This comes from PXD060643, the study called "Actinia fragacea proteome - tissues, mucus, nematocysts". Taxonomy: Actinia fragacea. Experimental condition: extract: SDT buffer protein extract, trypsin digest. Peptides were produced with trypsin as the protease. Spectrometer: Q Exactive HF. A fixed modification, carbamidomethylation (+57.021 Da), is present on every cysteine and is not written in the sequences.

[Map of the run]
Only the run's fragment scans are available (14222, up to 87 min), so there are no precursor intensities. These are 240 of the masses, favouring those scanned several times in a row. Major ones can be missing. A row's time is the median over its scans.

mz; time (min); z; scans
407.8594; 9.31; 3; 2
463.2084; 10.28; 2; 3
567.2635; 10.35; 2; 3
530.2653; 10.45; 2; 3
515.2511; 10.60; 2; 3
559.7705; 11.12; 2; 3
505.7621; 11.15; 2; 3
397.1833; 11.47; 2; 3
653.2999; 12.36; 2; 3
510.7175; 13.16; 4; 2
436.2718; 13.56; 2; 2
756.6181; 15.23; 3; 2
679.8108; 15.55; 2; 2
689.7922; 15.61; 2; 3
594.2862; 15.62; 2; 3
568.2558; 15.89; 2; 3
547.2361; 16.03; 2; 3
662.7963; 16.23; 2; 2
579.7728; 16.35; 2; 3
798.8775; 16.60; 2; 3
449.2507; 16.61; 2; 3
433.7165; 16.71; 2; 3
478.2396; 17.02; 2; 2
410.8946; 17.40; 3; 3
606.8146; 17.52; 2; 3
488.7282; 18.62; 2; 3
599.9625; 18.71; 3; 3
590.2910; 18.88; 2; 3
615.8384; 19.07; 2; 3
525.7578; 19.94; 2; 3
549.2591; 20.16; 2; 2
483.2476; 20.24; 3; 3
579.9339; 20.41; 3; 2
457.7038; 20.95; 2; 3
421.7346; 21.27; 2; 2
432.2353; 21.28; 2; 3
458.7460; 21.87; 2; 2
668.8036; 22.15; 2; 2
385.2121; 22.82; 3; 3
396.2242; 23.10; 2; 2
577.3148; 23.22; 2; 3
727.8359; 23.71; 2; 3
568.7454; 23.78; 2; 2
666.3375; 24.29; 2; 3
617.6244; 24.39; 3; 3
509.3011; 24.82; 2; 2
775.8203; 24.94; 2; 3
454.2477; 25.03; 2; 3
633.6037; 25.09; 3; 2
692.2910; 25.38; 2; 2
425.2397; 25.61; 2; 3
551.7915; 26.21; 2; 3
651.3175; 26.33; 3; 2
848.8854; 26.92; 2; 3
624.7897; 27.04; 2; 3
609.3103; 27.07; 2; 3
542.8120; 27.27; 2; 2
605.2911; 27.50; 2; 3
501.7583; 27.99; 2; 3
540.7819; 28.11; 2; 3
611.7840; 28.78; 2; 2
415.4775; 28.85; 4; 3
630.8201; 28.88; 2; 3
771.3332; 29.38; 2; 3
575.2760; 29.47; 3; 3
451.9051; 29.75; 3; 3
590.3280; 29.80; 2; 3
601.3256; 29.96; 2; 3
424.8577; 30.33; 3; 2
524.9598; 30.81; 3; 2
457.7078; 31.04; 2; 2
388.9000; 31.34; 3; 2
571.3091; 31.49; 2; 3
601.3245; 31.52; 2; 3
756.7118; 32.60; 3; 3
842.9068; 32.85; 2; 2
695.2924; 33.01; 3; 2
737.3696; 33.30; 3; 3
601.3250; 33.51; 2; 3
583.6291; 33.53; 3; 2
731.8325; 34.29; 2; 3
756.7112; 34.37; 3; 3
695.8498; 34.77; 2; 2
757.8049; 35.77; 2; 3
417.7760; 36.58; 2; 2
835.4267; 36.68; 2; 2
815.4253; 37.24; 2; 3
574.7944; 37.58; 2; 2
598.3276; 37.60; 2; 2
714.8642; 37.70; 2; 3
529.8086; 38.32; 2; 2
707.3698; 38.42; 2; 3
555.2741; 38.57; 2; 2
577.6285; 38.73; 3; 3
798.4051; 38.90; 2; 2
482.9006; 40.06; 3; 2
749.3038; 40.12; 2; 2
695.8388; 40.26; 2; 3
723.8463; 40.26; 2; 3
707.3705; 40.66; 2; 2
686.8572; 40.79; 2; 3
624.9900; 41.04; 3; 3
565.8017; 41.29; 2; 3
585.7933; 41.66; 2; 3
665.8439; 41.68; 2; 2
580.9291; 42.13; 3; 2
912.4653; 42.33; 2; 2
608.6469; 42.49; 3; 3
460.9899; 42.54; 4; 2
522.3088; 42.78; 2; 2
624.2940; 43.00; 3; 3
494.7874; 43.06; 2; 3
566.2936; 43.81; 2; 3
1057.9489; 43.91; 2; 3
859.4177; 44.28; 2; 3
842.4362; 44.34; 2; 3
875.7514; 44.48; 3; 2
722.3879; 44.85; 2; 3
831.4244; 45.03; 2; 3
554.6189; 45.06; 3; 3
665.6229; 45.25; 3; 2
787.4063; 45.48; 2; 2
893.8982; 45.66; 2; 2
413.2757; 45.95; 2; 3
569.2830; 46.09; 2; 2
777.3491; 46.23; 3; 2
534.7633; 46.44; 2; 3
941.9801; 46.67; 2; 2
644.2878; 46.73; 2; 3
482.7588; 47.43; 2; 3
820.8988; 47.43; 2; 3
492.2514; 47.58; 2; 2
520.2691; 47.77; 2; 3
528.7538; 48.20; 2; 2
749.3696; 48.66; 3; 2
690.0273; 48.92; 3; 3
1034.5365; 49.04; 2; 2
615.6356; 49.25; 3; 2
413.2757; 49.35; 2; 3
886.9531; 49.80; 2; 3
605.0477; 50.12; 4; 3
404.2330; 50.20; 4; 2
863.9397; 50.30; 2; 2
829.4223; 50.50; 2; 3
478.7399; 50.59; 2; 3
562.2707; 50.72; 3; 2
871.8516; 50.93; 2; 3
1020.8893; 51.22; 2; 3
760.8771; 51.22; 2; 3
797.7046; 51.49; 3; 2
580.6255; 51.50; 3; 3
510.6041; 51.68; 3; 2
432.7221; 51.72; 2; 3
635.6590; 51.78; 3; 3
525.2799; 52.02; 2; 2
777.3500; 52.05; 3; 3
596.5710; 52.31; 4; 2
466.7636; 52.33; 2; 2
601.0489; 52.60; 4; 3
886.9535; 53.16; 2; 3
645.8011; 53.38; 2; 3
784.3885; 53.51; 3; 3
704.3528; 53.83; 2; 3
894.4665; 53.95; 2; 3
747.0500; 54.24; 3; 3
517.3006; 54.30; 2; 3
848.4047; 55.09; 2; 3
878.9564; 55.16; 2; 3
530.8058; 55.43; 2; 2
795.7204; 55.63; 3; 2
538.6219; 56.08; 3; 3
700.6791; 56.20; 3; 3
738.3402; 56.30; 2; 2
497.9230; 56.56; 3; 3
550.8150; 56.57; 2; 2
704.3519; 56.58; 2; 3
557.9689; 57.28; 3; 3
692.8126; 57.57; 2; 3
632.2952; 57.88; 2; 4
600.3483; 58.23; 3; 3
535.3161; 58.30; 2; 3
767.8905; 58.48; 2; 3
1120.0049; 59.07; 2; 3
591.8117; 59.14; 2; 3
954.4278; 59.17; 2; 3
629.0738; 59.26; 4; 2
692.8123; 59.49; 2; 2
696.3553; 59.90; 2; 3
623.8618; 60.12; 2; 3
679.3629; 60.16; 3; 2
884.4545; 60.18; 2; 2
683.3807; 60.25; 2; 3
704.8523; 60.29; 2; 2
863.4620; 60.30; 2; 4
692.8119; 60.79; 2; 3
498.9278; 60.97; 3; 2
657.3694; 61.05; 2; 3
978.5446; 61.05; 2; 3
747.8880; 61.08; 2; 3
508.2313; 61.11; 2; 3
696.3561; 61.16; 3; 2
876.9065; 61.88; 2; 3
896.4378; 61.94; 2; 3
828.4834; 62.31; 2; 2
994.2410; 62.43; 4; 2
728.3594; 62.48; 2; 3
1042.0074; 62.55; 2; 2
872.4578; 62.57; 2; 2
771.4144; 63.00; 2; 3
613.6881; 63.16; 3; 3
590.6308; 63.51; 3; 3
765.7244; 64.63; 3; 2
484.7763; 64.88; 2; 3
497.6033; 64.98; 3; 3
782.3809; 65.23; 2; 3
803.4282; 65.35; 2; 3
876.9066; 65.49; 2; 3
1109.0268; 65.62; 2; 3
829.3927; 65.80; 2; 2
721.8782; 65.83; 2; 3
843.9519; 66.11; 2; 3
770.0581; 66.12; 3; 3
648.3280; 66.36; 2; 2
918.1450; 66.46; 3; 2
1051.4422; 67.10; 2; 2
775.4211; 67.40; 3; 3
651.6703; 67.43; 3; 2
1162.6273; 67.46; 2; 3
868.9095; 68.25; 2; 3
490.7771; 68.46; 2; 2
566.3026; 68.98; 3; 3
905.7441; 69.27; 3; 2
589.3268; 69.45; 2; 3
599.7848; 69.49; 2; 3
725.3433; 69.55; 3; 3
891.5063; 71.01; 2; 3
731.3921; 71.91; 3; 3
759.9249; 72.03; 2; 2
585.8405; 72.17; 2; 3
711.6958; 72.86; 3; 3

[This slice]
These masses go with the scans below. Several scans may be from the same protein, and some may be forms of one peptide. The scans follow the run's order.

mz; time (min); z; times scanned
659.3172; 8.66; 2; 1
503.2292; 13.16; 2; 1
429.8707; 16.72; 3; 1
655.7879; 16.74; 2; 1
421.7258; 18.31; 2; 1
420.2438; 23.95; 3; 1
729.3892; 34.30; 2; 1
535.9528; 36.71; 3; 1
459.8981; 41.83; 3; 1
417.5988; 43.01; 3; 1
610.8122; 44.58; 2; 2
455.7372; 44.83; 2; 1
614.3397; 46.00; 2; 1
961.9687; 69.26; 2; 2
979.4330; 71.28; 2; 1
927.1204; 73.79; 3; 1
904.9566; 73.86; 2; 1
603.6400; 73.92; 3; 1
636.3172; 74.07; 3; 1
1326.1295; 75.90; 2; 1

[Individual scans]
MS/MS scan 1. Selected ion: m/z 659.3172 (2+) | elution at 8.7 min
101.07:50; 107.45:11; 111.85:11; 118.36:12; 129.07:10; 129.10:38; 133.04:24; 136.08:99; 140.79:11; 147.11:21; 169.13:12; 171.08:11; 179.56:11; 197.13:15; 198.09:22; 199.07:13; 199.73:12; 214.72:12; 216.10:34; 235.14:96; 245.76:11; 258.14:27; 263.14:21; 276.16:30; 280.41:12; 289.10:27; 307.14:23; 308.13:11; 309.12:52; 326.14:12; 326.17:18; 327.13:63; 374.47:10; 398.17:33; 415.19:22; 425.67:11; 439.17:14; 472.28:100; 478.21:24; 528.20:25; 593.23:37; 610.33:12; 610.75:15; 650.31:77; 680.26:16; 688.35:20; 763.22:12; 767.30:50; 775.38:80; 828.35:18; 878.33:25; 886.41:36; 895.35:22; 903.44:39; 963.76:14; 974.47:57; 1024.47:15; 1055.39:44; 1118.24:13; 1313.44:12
Ion assignments:
ion	m/z
a1	101.07
y1-H2O	129.10
y1	147.11
int. PV-CO	169.13
int. PV	197.13
b2-H2O	198.09
b2-NH3	199.07
b2	216.10
y2-H2O	258.14
y2	276.16
b3-H2O	326.14
int. EPV	326.17
b3-NH3	327.13
b4-NH3	398.17
b4	415.19
y4	472.28
parent-H2O²⁺	650.31
y6	688.35
y7	775.38
b8-H2O	828.35
y8-NH3	886.41
y8	903.44
y9	974.47
b10-H2O	1024.47
Rank 1: QSQAQSSEPVEK (prob. 0.99)

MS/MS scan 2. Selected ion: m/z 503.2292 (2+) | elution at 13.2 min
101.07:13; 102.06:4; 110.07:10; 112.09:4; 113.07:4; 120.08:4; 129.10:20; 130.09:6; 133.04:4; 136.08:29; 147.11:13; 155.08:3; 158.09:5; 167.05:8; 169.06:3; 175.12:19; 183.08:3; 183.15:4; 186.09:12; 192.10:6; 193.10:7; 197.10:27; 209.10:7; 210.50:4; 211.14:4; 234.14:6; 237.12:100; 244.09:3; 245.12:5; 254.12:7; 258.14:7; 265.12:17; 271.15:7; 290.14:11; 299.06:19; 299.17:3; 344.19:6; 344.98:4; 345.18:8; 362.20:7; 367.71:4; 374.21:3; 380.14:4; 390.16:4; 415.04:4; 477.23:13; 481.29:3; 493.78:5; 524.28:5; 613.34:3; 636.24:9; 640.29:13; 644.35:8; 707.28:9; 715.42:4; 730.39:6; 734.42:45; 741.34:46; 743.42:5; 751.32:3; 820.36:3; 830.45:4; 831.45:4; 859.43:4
Ion assignments:
ion	m/z
Imm-Q	101.07
y1-H2O	129.10
y1-NH3	130.09
Imm-Y	136.08
y1	147.11
y2	234.14
a2	237.12
int. DQ	244.09
b2	265.12
y3-H2O	344.19
y3-NH3	345.18
y3	362.20
int. TYD	380.14
y4	477.23
y5	640.29
y6	741.34
Rank 1: TYTYDQSK (prob. 0.99)

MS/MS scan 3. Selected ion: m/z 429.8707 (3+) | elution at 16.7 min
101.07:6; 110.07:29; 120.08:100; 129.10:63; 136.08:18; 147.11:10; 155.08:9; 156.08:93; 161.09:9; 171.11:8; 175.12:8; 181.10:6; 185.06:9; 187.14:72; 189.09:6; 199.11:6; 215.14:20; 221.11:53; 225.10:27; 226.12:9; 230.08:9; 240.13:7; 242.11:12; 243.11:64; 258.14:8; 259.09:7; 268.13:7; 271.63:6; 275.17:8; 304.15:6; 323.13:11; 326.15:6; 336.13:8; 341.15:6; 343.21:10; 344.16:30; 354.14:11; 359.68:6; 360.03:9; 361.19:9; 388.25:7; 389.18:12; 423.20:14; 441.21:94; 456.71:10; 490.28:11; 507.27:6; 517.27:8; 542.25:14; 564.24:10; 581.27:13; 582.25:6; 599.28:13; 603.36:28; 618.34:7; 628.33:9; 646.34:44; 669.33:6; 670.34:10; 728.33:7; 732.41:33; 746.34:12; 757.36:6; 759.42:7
Ion assignments:
ion	m/z
Imm-H	110.07
Imm-F	120.08
int. PG	155.08
y1	156.08
int. TS-CO	161.09
int. TP-CO	171.11
int. TP-H2O	181.10
int. TS	189.09
int. TP	199.11
y4²⁺	221.11
y2-H2O	225.10
b2	230.08
int. PGS	242.11
y2	243.11
y5²⁺	271.63
y3-H2O	326.15
b3-NH3	341.15
y3	344.16
int. PGSF	389.18
y4-H2O	423.20
y4	441.21
y9-H2O²⁺	456.71
y5	542.25
b6-H2O	581.27
b6-NH3	582.25
b6	599.28
b7-H2O	728.33
b7	746.34
Rank 1: DNKPGSFTPTSH (prob. 0.99)

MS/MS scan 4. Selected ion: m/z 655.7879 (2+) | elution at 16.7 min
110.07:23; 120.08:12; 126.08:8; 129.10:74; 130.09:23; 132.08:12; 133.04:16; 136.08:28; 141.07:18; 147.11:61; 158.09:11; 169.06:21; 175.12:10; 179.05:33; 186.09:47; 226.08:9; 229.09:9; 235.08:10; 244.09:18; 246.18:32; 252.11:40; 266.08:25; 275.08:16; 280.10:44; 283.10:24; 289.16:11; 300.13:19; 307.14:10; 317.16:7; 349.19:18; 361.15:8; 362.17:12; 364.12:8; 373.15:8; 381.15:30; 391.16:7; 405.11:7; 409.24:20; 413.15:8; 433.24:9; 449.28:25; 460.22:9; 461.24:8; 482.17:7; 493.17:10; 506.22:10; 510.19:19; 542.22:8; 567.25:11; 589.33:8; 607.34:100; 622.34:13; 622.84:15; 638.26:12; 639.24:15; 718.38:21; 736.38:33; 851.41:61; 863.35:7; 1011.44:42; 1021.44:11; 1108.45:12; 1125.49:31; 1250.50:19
Ion assignments:
ion	m/z
y1-H2O	129.10
y1-NH3	130.09
Imm-C(cam)	133.04
Imm-Y	136.08
y1	147.11
a2	158.09
b2-NH3	169.06
b2	186.09
int. NN	229.09
y2	246.18
int. NC	275.08
b3-NH3	283.10
b3	300.13
int. PTY	362.17
int. CDE	405.11
y3	409.24
int. PTYV	461.24
y8²⁺	506.22
y5-H2O	589.33
y5	607.34
y6-H2O	718.38
y6	736.38
y7	851.41
y8	1011.44
y9-NH3	1108.45
y9	1125.49
Rank 1: ANNCDEPTYVK (prob. 0.99)

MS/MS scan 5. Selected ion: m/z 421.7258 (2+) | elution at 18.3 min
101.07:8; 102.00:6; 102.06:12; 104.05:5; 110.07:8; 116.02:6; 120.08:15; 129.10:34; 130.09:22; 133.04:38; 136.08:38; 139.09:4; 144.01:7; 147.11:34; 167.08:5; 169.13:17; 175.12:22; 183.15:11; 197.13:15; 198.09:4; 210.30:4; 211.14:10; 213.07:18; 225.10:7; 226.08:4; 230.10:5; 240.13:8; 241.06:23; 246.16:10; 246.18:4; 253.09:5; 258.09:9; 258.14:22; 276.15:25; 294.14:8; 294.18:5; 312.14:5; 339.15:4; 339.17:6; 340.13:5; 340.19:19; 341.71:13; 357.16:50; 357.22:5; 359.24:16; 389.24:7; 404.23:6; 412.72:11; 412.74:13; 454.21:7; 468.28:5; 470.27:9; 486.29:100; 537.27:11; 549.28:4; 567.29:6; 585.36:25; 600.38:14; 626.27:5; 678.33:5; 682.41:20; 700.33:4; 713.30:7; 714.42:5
Ion assignments:
ion	m/z
Imm-E	102.06
y1-H2O	129.10
y1-NH3	130.09
a1	133.04
y1	147.11
int. PV-CO	169.13
int. PI-CO	183.15
int. PV	197.13
int. PI	211.14
a2	230.10
b2	258.09
y2-H2O	258.14
y2	276.15
int. PVP	294.18
b3-H2O	339.15
int. PIE	340.19
y6²⁺	341.71
b3	357.16
y3	389.24
parent-H2O²⁺	412.72
b4	454.21
y4-H2O	468.28
y4	486.29
b5-H2O	549.28
b5	567.29
y5	585.36
b6-H2O	678.33
y6	682.41
Rank 1: CPVPIEK (prob. 0.99)

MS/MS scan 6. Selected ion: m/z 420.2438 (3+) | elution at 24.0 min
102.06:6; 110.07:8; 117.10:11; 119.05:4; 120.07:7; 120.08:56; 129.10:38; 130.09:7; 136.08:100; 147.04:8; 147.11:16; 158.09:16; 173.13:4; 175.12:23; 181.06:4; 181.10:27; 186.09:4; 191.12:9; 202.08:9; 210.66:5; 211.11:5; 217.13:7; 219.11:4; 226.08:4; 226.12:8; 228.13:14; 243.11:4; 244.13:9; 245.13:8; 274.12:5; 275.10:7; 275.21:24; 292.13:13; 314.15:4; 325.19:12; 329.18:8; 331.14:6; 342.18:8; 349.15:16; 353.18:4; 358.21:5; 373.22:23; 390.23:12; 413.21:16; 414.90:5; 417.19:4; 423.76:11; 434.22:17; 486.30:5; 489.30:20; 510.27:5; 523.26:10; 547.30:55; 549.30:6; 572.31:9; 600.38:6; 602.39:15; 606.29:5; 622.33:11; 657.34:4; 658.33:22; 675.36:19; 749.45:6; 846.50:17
Ion assignments:
ion	m/z
Imm-F	120.08
y1-H2O	129.10
y1-NH3	130.09
y1	147.11
b2-NH3	211.11
b2	228.13
y2	275.21
int. QNA	314.15
b3	342.18
int. PFI	358.21
y3	390.23
b4	413.21
y7²⁺	423.76
y4	489.30
b5	510.27
int. PFIVD	572.31
y5	602.39
b6	657.34
y6	749.45
y7	846.50
Rank 1: VQNAPFIVDKK (prob. 0.99)

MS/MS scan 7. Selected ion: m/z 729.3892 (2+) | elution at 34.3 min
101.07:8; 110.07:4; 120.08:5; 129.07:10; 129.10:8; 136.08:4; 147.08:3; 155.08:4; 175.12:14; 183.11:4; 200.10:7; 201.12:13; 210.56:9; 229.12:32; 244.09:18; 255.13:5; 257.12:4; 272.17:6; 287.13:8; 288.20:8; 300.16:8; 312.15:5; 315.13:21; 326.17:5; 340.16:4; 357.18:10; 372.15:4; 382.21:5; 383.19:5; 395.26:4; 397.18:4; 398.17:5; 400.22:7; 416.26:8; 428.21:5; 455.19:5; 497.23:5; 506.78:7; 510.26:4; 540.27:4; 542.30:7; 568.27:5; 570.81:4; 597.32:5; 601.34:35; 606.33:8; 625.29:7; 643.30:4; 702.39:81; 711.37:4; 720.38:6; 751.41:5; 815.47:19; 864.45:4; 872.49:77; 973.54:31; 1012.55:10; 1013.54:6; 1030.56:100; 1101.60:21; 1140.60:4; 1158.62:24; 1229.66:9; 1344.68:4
Ion assignments:
ion	m/z
Imm-Q	101.07
y1-H2O	129.10
int. QA	200.10
a2	201.12
b2	229.12
int. DQ	244.09
int. QQ	257.12
int. DQA	315.13
b3	357.18
a4	400.22
b4	428.21
y10-H2O²⁺	506.78
b10²⁺	542.30
b6-H2O	568.27
y12-H2O²⁺	606.33
parent-H2O²⁺	720.38
y8	872.49
y10-H2O	1012.55
y10-NH3	1013.54
y10	1030.56
y11	1101.60
y12	1229.66
y13	1344.68
Rank 1: IDQATGLKQQNGGK (prob. 0.25) or IQDATGLKQQNGGK (prob. 0.10) or something unlisted (prob. 0.65)
The order of two neighbouring residues is in doubt.

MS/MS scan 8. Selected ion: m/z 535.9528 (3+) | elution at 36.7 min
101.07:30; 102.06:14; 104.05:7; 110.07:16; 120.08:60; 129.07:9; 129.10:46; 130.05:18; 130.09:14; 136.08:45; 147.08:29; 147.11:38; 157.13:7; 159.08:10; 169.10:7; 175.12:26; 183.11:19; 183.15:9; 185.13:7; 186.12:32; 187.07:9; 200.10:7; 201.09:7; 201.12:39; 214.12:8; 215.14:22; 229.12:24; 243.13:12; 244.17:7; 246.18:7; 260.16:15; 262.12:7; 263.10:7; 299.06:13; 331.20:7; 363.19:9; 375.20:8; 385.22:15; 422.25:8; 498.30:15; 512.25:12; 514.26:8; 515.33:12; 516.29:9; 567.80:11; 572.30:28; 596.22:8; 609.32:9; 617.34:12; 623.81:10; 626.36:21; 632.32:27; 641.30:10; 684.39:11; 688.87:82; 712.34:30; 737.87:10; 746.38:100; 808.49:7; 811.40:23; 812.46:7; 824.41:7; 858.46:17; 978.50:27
Ion assignments:
ion	m/z
Imm-F	120.08
y1-H2O	129.10
y1-NH3	130.09
y1	147.11
b2	159.08
y3	363.19
b6	572.30
y5	609.32
y7	824.41
Rank 1: ASVKDAPLNTFVTDK (prob. 0.90)

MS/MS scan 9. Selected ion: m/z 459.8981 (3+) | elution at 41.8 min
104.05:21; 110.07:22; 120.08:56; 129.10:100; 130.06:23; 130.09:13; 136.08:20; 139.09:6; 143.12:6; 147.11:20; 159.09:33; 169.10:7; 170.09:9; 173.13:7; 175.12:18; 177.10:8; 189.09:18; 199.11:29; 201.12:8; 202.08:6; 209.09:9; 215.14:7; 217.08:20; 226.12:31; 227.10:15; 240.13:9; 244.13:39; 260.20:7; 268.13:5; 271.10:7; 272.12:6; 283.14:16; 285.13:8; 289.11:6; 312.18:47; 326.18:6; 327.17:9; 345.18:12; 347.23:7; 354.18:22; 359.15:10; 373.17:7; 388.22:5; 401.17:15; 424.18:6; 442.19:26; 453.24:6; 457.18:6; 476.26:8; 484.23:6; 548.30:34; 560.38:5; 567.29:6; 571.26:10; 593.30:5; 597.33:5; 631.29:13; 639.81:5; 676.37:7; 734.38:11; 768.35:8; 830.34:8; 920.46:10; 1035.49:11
Ion assignments:
ion	m/z
y1-H2O	129.10
y1-NH3	130.09
y1	147.11
Imm-W	159.09
y2	260.20
y3	347.23
y5	548.30
y10-NH3²⁺	631.29
y10²⁺	639.81
y6	734.38
y7	920.46
y8	1035.49
Rank 1: VDKDWWSNSLK (prob. 0.99)

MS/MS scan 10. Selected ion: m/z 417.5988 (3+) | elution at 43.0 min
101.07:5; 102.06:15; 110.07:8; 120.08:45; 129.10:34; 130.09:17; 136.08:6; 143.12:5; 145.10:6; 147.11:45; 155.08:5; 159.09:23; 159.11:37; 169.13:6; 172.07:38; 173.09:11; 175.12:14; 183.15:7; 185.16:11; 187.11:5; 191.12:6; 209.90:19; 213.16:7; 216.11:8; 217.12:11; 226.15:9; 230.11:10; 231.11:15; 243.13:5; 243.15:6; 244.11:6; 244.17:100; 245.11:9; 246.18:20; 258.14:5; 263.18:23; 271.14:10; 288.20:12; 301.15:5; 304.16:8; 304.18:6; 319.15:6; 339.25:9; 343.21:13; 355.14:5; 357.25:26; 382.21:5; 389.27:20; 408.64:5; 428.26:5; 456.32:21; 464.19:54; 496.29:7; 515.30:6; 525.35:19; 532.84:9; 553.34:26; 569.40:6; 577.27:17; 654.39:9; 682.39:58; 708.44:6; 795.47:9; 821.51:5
Ion assignments:
ion	m/z
Imm-E	102.06
y1-H2O	129.10
y1-NH3	130.09
y1	147.11
a2	159.11
b2	187.11
y2-H2O	226.15
y2	244.17
b3	343.21
y3	357.25
y4	456.32
int. RPIE	496.29
a5	525.35
y9²⁺	532.84
b5	553.34
y5	569.40
a6	654.39
b6	682.39
b7	795.47
Rank 1: SVRPIEIVLPK (prob. 0.99)

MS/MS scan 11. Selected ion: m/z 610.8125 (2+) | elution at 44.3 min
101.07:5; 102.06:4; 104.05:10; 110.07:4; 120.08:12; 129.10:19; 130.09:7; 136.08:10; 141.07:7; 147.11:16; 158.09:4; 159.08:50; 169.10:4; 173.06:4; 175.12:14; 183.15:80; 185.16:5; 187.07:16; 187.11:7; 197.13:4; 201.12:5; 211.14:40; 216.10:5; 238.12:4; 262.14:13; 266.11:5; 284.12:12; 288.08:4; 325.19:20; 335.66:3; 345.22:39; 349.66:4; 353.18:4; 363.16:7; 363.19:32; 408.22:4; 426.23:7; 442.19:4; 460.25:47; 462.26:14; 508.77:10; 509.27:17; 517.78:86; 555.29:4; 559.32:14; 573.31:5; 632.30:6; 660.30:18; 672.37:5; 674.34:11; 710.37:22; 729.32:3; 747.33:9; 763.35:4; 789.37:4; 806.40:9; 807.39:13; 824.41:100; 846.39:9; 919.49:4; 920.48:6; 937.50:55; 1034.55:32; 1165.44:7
Compared with scan 8, this peptide measures about 385.23 Da lighter. The peaks in common include that scan's y1, y3 and y7. Shifted by that mass: that scan's b6 to 187.07 (b2 here).
Ion assignments:
ion	m/z
Imm-F	120.08
y1-H2O	129.10
y1-NH3	130.09
y1	147.11
a2	159.08
int. AP	169.10
int. PL-CO	183.15
b2	187.07
int. VT	201.12
int. PL	211.14
int. NT	216.10
y2	262.14
b3-H2O	266.11
b3	284.12
int. PLN	325.19
int. NTF	363.16
y3	363.19
int. PLNT	426.23
y8-H2O²⁺	460.25
y4	462.26
y9-H2O²⁺	508.77
y9-NH3²⁺	509.27
y9²⁺	517.78
int. PLNTFV	672.37
y6	710.37
y7-H2O	806.40
y7-NH3	807.39
y7	824.41
y8-H2O	919.49
y8-NH3	920.48
y8	937.50
y9	1034.55
Rank 1: DAPLNTFVTDK (prob. 0.99)

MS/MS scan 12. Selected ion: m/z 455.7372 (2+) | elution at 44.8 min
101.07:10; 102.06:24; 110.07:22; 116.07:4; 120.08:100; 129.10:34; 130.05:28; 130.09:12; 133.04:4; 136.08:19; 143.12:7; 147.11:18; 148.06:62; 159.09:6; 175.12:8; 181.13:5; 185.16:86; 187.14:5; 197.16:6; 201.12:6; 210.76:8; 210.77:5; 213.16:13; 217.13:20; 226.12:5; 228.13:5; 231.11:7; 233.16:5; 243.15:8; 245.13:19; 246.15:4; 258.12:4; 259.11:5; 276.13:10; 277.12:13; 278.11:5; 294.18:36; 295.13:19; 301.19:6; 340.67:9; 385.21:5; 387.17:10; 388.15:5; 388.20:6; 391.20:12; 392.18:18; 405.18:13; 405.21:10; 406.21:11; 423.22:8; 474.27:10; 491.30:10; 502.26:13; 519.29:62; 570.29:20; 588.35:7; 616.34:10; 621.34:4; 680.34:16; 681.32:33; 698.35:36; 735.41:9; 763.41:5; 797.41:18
Ion assignments:
ion	m/z
Imm-E	102.06
Imm-F	120.08
y1-H2O	130.05
Imm-Y	136.08
y1	148.06
b2-NH3	226.12
b2	243.15
y2-H2O	277.12
y2	295.13
b3-H2O	388.20
int. NYL	391.20
y3	392.18
b3	406.21
a4	491.30
b4-NH3	502.26
b4	519.29
a5	588.35
b5	616.34
a6	735.41
b6	763.41
Rank 1: KNYLPFE (prob. 0.95)

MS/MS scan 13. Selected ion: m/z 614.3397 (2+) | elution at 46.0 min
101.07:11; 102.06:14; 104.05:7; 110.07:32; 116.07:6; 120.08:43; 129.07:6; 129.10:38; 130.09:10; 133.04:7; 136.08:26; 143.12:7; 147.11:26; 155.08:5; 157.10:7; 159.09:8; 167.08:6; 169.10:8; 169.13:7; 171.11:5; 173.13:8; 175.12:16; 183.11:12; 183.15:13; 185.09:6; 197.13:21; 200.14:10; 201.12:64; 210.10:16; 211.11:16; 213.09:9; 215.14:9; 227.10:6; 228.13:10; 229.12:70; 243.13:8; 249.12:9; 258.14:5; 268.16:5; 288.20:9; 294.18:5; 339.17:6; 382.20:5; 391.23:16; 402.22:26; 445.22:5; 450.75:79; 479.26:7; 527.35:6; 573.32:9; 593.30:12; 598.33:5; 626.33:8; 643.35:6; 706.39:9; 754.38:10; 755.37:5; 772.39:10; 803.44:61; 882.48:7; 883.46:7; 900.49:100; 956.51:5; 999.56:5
Ion assignments:
ion	m/z
Imm-Q	101.07
a1	102.06
Imm-F	120.08
y1-H2O	129.10
y1-NH3	130.09
int. LG-CO	143.12
y1	147.11
int. VP-CO	169.13
int. LG	171.11
int. VP	197.13
a2	201.12
b2-H2O	211.11
b2	229.12
y2-NH3	258.14
int. PLG	268.16
int. VPP	294.18
int. PLGN	382.20
y7²⁺	402.22
y8²⁺	450.75
int. PPLGN	479.26
y5	593.30
int. PPLGNF	626.33
y6	706.39
y7	803.44
y8-NH3	883.46
y8	900.49
y9	999.56
Rank 1: EVVPPLGNFQK (prob. 0.99)

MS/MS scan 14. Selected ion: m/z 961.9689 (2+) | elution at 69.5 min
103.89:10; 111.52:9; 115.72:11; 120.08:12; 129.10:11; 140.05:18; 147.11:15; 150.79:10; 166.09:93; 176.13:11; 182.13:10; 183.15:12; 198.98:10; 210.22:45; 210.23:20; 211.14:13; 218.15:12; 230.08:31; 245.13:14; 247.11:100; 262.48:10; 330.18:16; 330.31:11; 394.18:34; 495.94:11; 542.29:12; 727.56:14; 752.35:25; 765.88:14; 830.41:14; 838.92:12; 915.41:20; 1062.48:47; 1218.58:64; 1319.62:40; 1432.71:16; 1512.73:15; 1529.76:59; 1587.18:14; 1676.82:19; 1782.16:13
Ion assignments:
ion	m/z
Imm-F	120.08
y1-H2O	129.10
y1	147.11
int. PL-CO	183.15
int. PL	211.14
y2	218.15
int. FP	245.13
b2	247.11
b3-CH4SO	330.18
b3	394.18
y6	752.35
y14-NH3²⁺	830.41
y14²⁺	838.92
y7	915.41
y8	1062.48
y10	1218.58
y11	1319.62
y12	1432.71
y13-NH3	1512.73
y13	1529.76
y14	1676.82
Rank 1: VM(+15.99)FPLTGVFYNEQYAK (prob. 0.99)

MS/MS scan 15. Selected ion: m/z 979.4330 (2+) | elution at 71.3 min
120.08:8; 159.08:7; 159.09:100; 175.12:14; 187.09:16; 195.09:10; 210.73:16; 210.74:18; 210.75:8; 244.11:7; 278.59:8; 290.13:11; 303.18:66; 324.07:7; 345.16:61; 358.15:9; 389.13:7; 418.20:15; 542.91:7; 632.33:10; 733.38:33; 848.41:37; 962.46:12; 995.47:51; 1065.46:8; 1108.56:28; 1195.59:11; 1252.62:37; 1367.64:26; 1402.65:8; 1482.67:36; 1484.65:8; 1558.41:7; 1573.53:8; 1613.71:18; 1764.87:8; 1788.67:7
Ion assignments:
ion	m/z
Imm-F	120.08
b2	159.08
Imm-W	159.09
y1	175.12
int. GW	244.11
y2	303.18
b3	345.16
y3	418.20
y5	632.33
y6	733.38
y7	848.41
y8	995.47
y9	1108.56
y10	1195.59
y11	1252.62
y12	1367.64
y13	1482.67
y14	1613.71
Rank 1: TGWMDDGSLFDTTIDQR (prob. 0.99)

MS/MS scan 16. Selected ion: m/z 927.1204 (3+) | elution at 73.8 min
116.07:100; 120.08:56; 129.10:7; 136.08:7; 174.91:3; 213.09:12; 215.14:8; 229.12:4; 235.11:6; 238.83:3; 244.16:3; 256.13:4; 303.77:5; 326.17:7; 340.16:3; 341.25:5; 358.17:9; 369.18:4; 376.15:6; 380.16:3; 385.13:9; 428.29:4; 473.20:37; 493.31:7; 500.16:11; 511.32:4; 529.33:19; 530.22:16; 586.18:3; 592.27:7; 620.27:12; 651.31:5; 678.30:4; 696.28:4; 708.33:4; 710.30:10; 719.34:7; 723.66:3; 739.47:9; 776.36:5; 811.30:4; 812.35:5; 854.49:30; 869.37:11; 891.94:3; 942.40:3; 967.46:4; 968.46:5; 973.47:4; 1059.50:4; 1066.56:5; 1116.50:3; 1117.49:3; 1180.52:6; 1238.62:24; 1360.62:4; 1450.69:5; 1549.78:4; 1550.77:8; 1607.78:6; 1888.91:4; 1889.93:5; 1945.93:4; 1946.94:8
Ion assignments:
ion	m/z
y1	116.07
Imm-F	120.08
Imm-Y	136.08
int. DP	213.09
y2	215.14
int. ID	229.12
int. PID	326.17
int. GPNA	340.16
b3	341.25
int. PPY	358.17
int. PDVG	369.18
int. PYD	376.15
int. DPDG	385.13
b4	428.29
int. PPYD	473.20
b5-H2O	511.32
b5	529.33
int. PPYDF	620.27
y6-H2O	719.34
b7	739.47
b8	854.49
b20²⁺	973.47
y10-NH3	1059.50
b10	1066.56
b12	1238.62
b14	1450.69
b15	1549.78
b15 13C	1550.77
b19	1888.91
b20	1945.93
b20 13C	1946.94
Rank 1: KLVSTPIDPDGDPDVGPNAGPPYDFVP (prob. 0.99)

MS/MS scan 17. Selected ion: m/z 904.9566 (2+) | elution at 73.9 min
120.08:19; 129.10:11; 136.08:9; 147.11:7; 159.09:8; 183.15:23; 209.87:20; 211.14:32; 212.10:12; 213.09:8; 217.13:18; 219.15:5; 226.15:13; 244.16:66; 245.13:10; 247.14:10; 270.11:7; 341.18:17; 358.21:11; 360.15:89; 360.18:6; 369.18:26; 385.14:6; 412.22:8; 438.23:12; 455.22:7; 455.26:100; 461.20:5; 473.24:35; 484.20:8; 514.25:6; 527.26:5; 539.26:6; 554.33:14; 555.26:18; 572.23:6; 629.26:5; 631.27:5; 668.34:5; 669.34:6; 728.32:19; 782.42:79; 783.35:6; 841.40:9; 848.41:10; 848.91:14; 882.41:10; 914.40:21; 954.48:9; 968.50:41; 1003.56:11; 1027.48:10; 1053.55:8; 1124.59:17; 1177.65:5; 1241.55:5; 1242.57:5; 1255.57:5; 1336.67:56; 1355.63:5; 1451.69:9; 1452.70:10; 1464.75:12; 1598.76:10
Ion assignments:
ion	m/z
Imm-F	120.08
y1-H2O	129.10
y1	147.11
Imm-W	159.09
a2	183.15
b2	211.14
int. PN	212.10
int. DP	213.09
int. PF-CO	217.13
y2-H2O	226.15
y2	244.16
int. PF	245.13
int. PDG	270.11
y3-NH3	341.18
b3	358.21
int. PFD	360.15
int. PDGV	369.18
int. DPDG	385.14
y4-NH3	438.23
b4-H2O	455.22
y4	455.26
b4	473.24
int. VWPM	514.25
int. PMVPN	539.26
y5	554.33
int. PDGVW	555.26
int. PFDPD	572.23
int. PFDPDG	629.26
y6-NH3	668.34
y7	782.42
b8	841.40
y15²⁺	848.41
y15²⁺ 13C	848.91
y8	968.50
b9	1027.48
y10	1124.59
b11	1255.57
y12	1336.67
b13	1451.69
b13 13C	1452.70
y14	1598.76
Rank 1: IPFDPDGVWPMVPNPK (prob. 0.99)

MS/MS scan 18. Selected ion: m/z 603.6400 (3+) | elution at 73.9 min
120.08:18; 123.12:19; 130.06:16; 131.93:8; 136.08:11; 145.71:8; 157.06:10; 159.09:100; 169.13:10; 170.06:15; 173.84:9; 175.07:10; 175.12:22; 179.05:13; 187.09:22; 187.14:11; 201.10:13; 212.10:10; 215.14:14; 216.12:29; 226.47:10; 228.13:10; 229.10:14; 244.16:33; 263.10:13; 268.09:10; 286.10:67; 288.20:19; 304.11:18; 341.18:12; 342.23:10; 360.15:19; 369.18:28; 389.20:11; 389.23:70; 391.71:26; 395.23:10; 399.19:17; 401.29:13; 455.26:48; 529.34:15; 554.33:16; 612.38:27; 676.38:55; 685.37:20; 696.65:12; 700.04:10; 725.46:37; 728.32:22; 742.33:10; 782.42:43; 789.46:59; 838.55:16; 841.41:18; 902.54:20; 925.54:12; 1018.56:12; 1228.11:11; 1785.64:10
The same neutral mass as scan 17, at another charge and at about the same time. Shared peaks include scan 17's b8, y2, y4, y5 and y7.
Ion assignments:
ion	m/z
Imm-F	120.08
Imm-W	159.09
y4²⁺	228.13
y2	244.16
y3-NH3	341.18
int. PFD	360.15
int. PDGV	369.18
y7²⁺	391.71
y4	455.26
y5	554.33
y6	685.37
b7	742.33
y7	782.42
b8	841.41
Rank 1: IPFDPDGVWPMVPNPK (prob. 0.90)

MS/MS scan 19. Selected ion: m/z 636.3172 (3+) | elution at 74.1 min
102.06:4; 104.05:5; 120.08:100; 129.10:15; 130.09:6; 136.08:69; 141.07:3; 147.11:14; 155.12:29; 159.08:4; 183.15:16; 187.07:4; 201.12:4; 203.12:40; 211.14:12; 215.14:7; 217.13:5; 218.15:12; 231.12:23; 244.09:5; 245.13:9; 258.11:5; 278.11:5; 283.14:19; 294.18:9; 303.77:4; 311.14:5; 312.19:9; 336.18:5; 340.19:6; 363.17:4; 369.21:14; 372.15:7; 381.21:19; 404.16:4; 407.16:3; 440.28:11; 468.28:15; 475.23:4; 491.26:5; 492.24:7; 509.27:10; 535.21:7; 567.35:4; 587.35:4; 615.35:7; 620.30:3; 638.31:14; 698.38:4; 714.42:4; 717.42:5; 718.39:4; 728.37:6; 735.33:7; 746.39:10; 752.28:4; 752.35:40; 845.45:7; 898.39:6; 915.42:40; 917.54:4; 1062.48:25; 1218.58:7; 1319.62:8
Relative to scan 14, the neutral mass is about 15.99 Da lighter. Shared peaks include that scan's y1, y2, y6, y7, y8, y10 and y11. Shifted by that mass: that scan's b2 to 231.12.
Ion assignments:
ion	m/z
Imm-E	102.06
Imm-M	104.05
Imm-F	120.08
y1-H2O	129.10
y1-NH3	130.09
Imm-Y	136.08
int. TG-H2O	141.07
y1	147.11
int. TG	159.08
int. PL-CO	183.15
y2-NH3	201.12
a2	203.12
int. PL	211.14
int. LT	215.14
int. FP-CO	217.13
y2	218.15
b2	231.12
int. NE	244.09
int. FP	245.13
int. EQ	258.11
int. YN	278.11
int. FY-CO	283.14
int. PLT-H2O	294.18
int. FY	311.14
int. PLT	312.19
int. QYA	363.17
int. PLTG	369.21
int. NEQ	372.15
y3	381.21
int. YNE	407.16
int. PLTGV	468.28
b4	475.23
y4-H2O	491.26
y4-NH3	492.24
y4	509.27
int. YNEQ	535.21
int. PLTGVF	615.35
y5-H2O	620.30
y5	638.31
a7	718.39
b7-H2O	728.37
y6-NH3	735.33
b7	746.39
y6	752.35
b8	845.45
y7-NH3	898.39
y7	915.42
y8	1062.48
y10	1218.58
y11	1319.62
Rank 1: VMFPLTGVFYNEQYAK (prob. 0.99)

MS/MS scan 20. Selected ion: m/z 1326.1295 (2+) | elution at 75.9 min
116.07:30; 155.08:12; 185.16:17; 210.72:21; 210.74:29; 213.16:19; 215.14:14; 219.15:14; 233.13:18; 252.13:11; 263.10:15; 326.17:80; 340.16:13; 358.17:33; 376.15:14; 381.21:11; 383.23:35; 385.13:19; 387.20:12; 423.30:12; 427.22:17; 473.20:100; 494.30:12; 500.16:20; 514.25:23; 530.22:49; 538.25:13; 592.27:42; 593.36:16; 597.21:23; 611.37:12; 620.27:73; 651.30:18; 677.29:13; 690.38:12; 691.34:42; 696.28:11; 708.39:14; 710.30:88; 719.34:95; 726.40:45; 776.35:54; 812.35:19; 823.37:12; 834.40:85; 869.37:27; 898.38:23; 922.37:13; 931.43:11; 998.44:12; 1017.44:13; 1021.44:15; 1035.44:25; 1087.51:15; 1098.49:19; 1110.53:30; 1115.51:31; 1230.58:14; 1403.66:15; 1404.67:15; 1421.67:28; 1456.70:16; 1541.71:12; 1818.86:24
Against scan 16, the neutral mass is about 128.09 Da lighter. The peaks in common include that scan's y1 and y2. Shifted by that mass: that scan's b3 to 213.16 (b2 here), b7 to 611.37 (b6 here), b8 to 726.40 (b7 here), b12 to 1110.53 (b11 here), b15 to 1421.67 (b14 here).
Ion assignments:
ion	m/z
y1	116.07
a2	185.16
b2	213.16
y2	215.14
int. GPP	252.13
int. PID	326.17
int. GPNA	340.16
int. PPY	358.17
int. PYD	376.15
b4-H2O	383.23
int. DPDG	385.13
int. TPID	427.22
int. PPYD	473.20
int. PIDPD	538.25
b6-H2O	593.36
int. PDGDPD	597.21
b6	611.37
int. PPYDF	620.27
b7-H2O	708.39
y6-H2O	719.34
b7	726.40
y7	834.40
b11	1110.53
y12	1230.58
b14-H2O	1403.66
b14-H2O 13C	1404.67
b14	1421.67
y15	1541.71
Rank 1: LVSTPIDPDGDPDVGPNAGPPYDFVP (prob. 0.90)

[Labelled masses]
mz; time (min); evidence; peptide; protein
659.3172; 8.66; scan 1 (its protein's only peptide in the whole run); QSQAQSSEPVEK; Nucleoprotein TPR-like isoform X1 (A0A6P8J3F4) (rests on one peptide)
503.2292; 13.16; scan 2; TYTYDQSK; Uncharacterized protein LOC116290940 isoform X2 (A0A6P8HMQ2)
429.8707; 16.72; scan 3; DNKPGSFTPTSH; Uncharacterized protein LOC116294986 (A0A6P8HTI4)
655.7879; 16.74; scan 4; ANNCDEPTYVK; 40S ribosomal protein S12 (A0A6P8HWH4)
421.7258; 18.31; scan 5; CPVPIEK; Uncharacterized protein LOC116290940 isoform X2 (A0A6P8HMQ2)
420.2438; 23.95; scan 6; VQNAPFIVDKK; Uncharacterized protein LOC116294985 (A0A6P8I0Y9)
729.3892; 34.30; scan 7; IDQATGLKQQNGGK (only a guess); -
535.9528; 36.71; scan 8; ASVKDAPLNTFVTDK; Uncharacterized protein LOC116294986 (A0A6P8HTI4)
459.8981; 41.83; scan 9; VDKDWWSNSLK; Uncharacterized protein LOC116290940 isoform X2 (A0A6P8HMQ2)
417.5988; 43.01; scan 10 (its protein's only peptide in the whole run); SVRPIEIVLPK; C3 and PZP-like alpha-2-macroglobulin domain-containing protein 8 (A0A6P8J4K2) (rests on one peptide)
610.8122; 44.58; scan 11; DAPLNTFVTDK; Uncharacterized protein LOC116294986 (A0A6P8HTI4)
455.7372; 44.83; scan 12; KNYLPFE; peptidylprolyl isomerase (A0A6P8HK74)
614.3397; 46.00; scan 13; EVVPPLGNFQK; Uncharacterized protein LOC116290940 isoform X2 (A0A6P8HMQ2)
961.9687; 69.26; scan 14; VM(+15.99)FPLTGVFYNEQYAK; Uncharacterized protein LOC116294986 (A0A6P8HTI4)
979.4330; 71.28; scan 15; TGWMDDGSLFDTTIDQR; peptidylprolyl isomerase (A0A6P8HK74)
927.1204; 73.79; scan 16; KLVSTPIDPDGDPDVGPNAGPPYDFVP; Uncharacterized protein LOC116294985 (A0A6P8I0Y9)
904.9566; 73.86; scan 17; IPFDPDGVWPMVPNPK; Uncharacterized protein LOC116294985 (A0A6P8I0Y9)
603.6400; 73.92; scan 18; IPFDPDGVWPMVPNPK; Uncharacterized protein LOC116294985 (A0A6P8I0Y9)
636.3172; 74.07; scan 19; VMFPLTGVFYNEQYAK; Uncharacterized protein LOC116294986 (A0A6P8HTI4)
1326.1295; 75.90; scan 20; LVSTPIDPDGDPDVGPNAGPPYDFVP; Uncharacterized protein LOC116294985 (A0A6P8I0Y9)

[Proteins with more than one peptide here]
- Scans 2, 5, 9 and 13: 4 peptides of Uncharacterized protein LOC116290940 isoform X2 (LOC116290940, A0A6P8HMQ2, Actinia tenebrosa). These scans cover residues 207-217, 837-847, 950-956 and 1504-1511 of its 1763 residues.
- Scans 3, 8, 11, 14 and 19: 4 peptides of Uncharacterized protein LOC116294986 (LOC116294986, A0A6P8HTI4, Actinia tenebrosa). These scans cover residues 44-55, 89-103 and 107-122 of its 187 residues.
- Scans 6, 16, 17, 18 and 20: 4 peptides of Uncharacterized protein LOC116294985 (LOC116294985, A0A6P8I0Y9, Actinia tenebrosa). These scans cover residues 296-306, 999-1014 and 1069-1095 of its 1095 residues.
- Scans 12 and 15: 2 peptides of peptidylprolyl isomerase (LOC116290140, A0A6P8HK74, Actinia tenebrosa). These scans cover residues 124-147 of its 293 residues.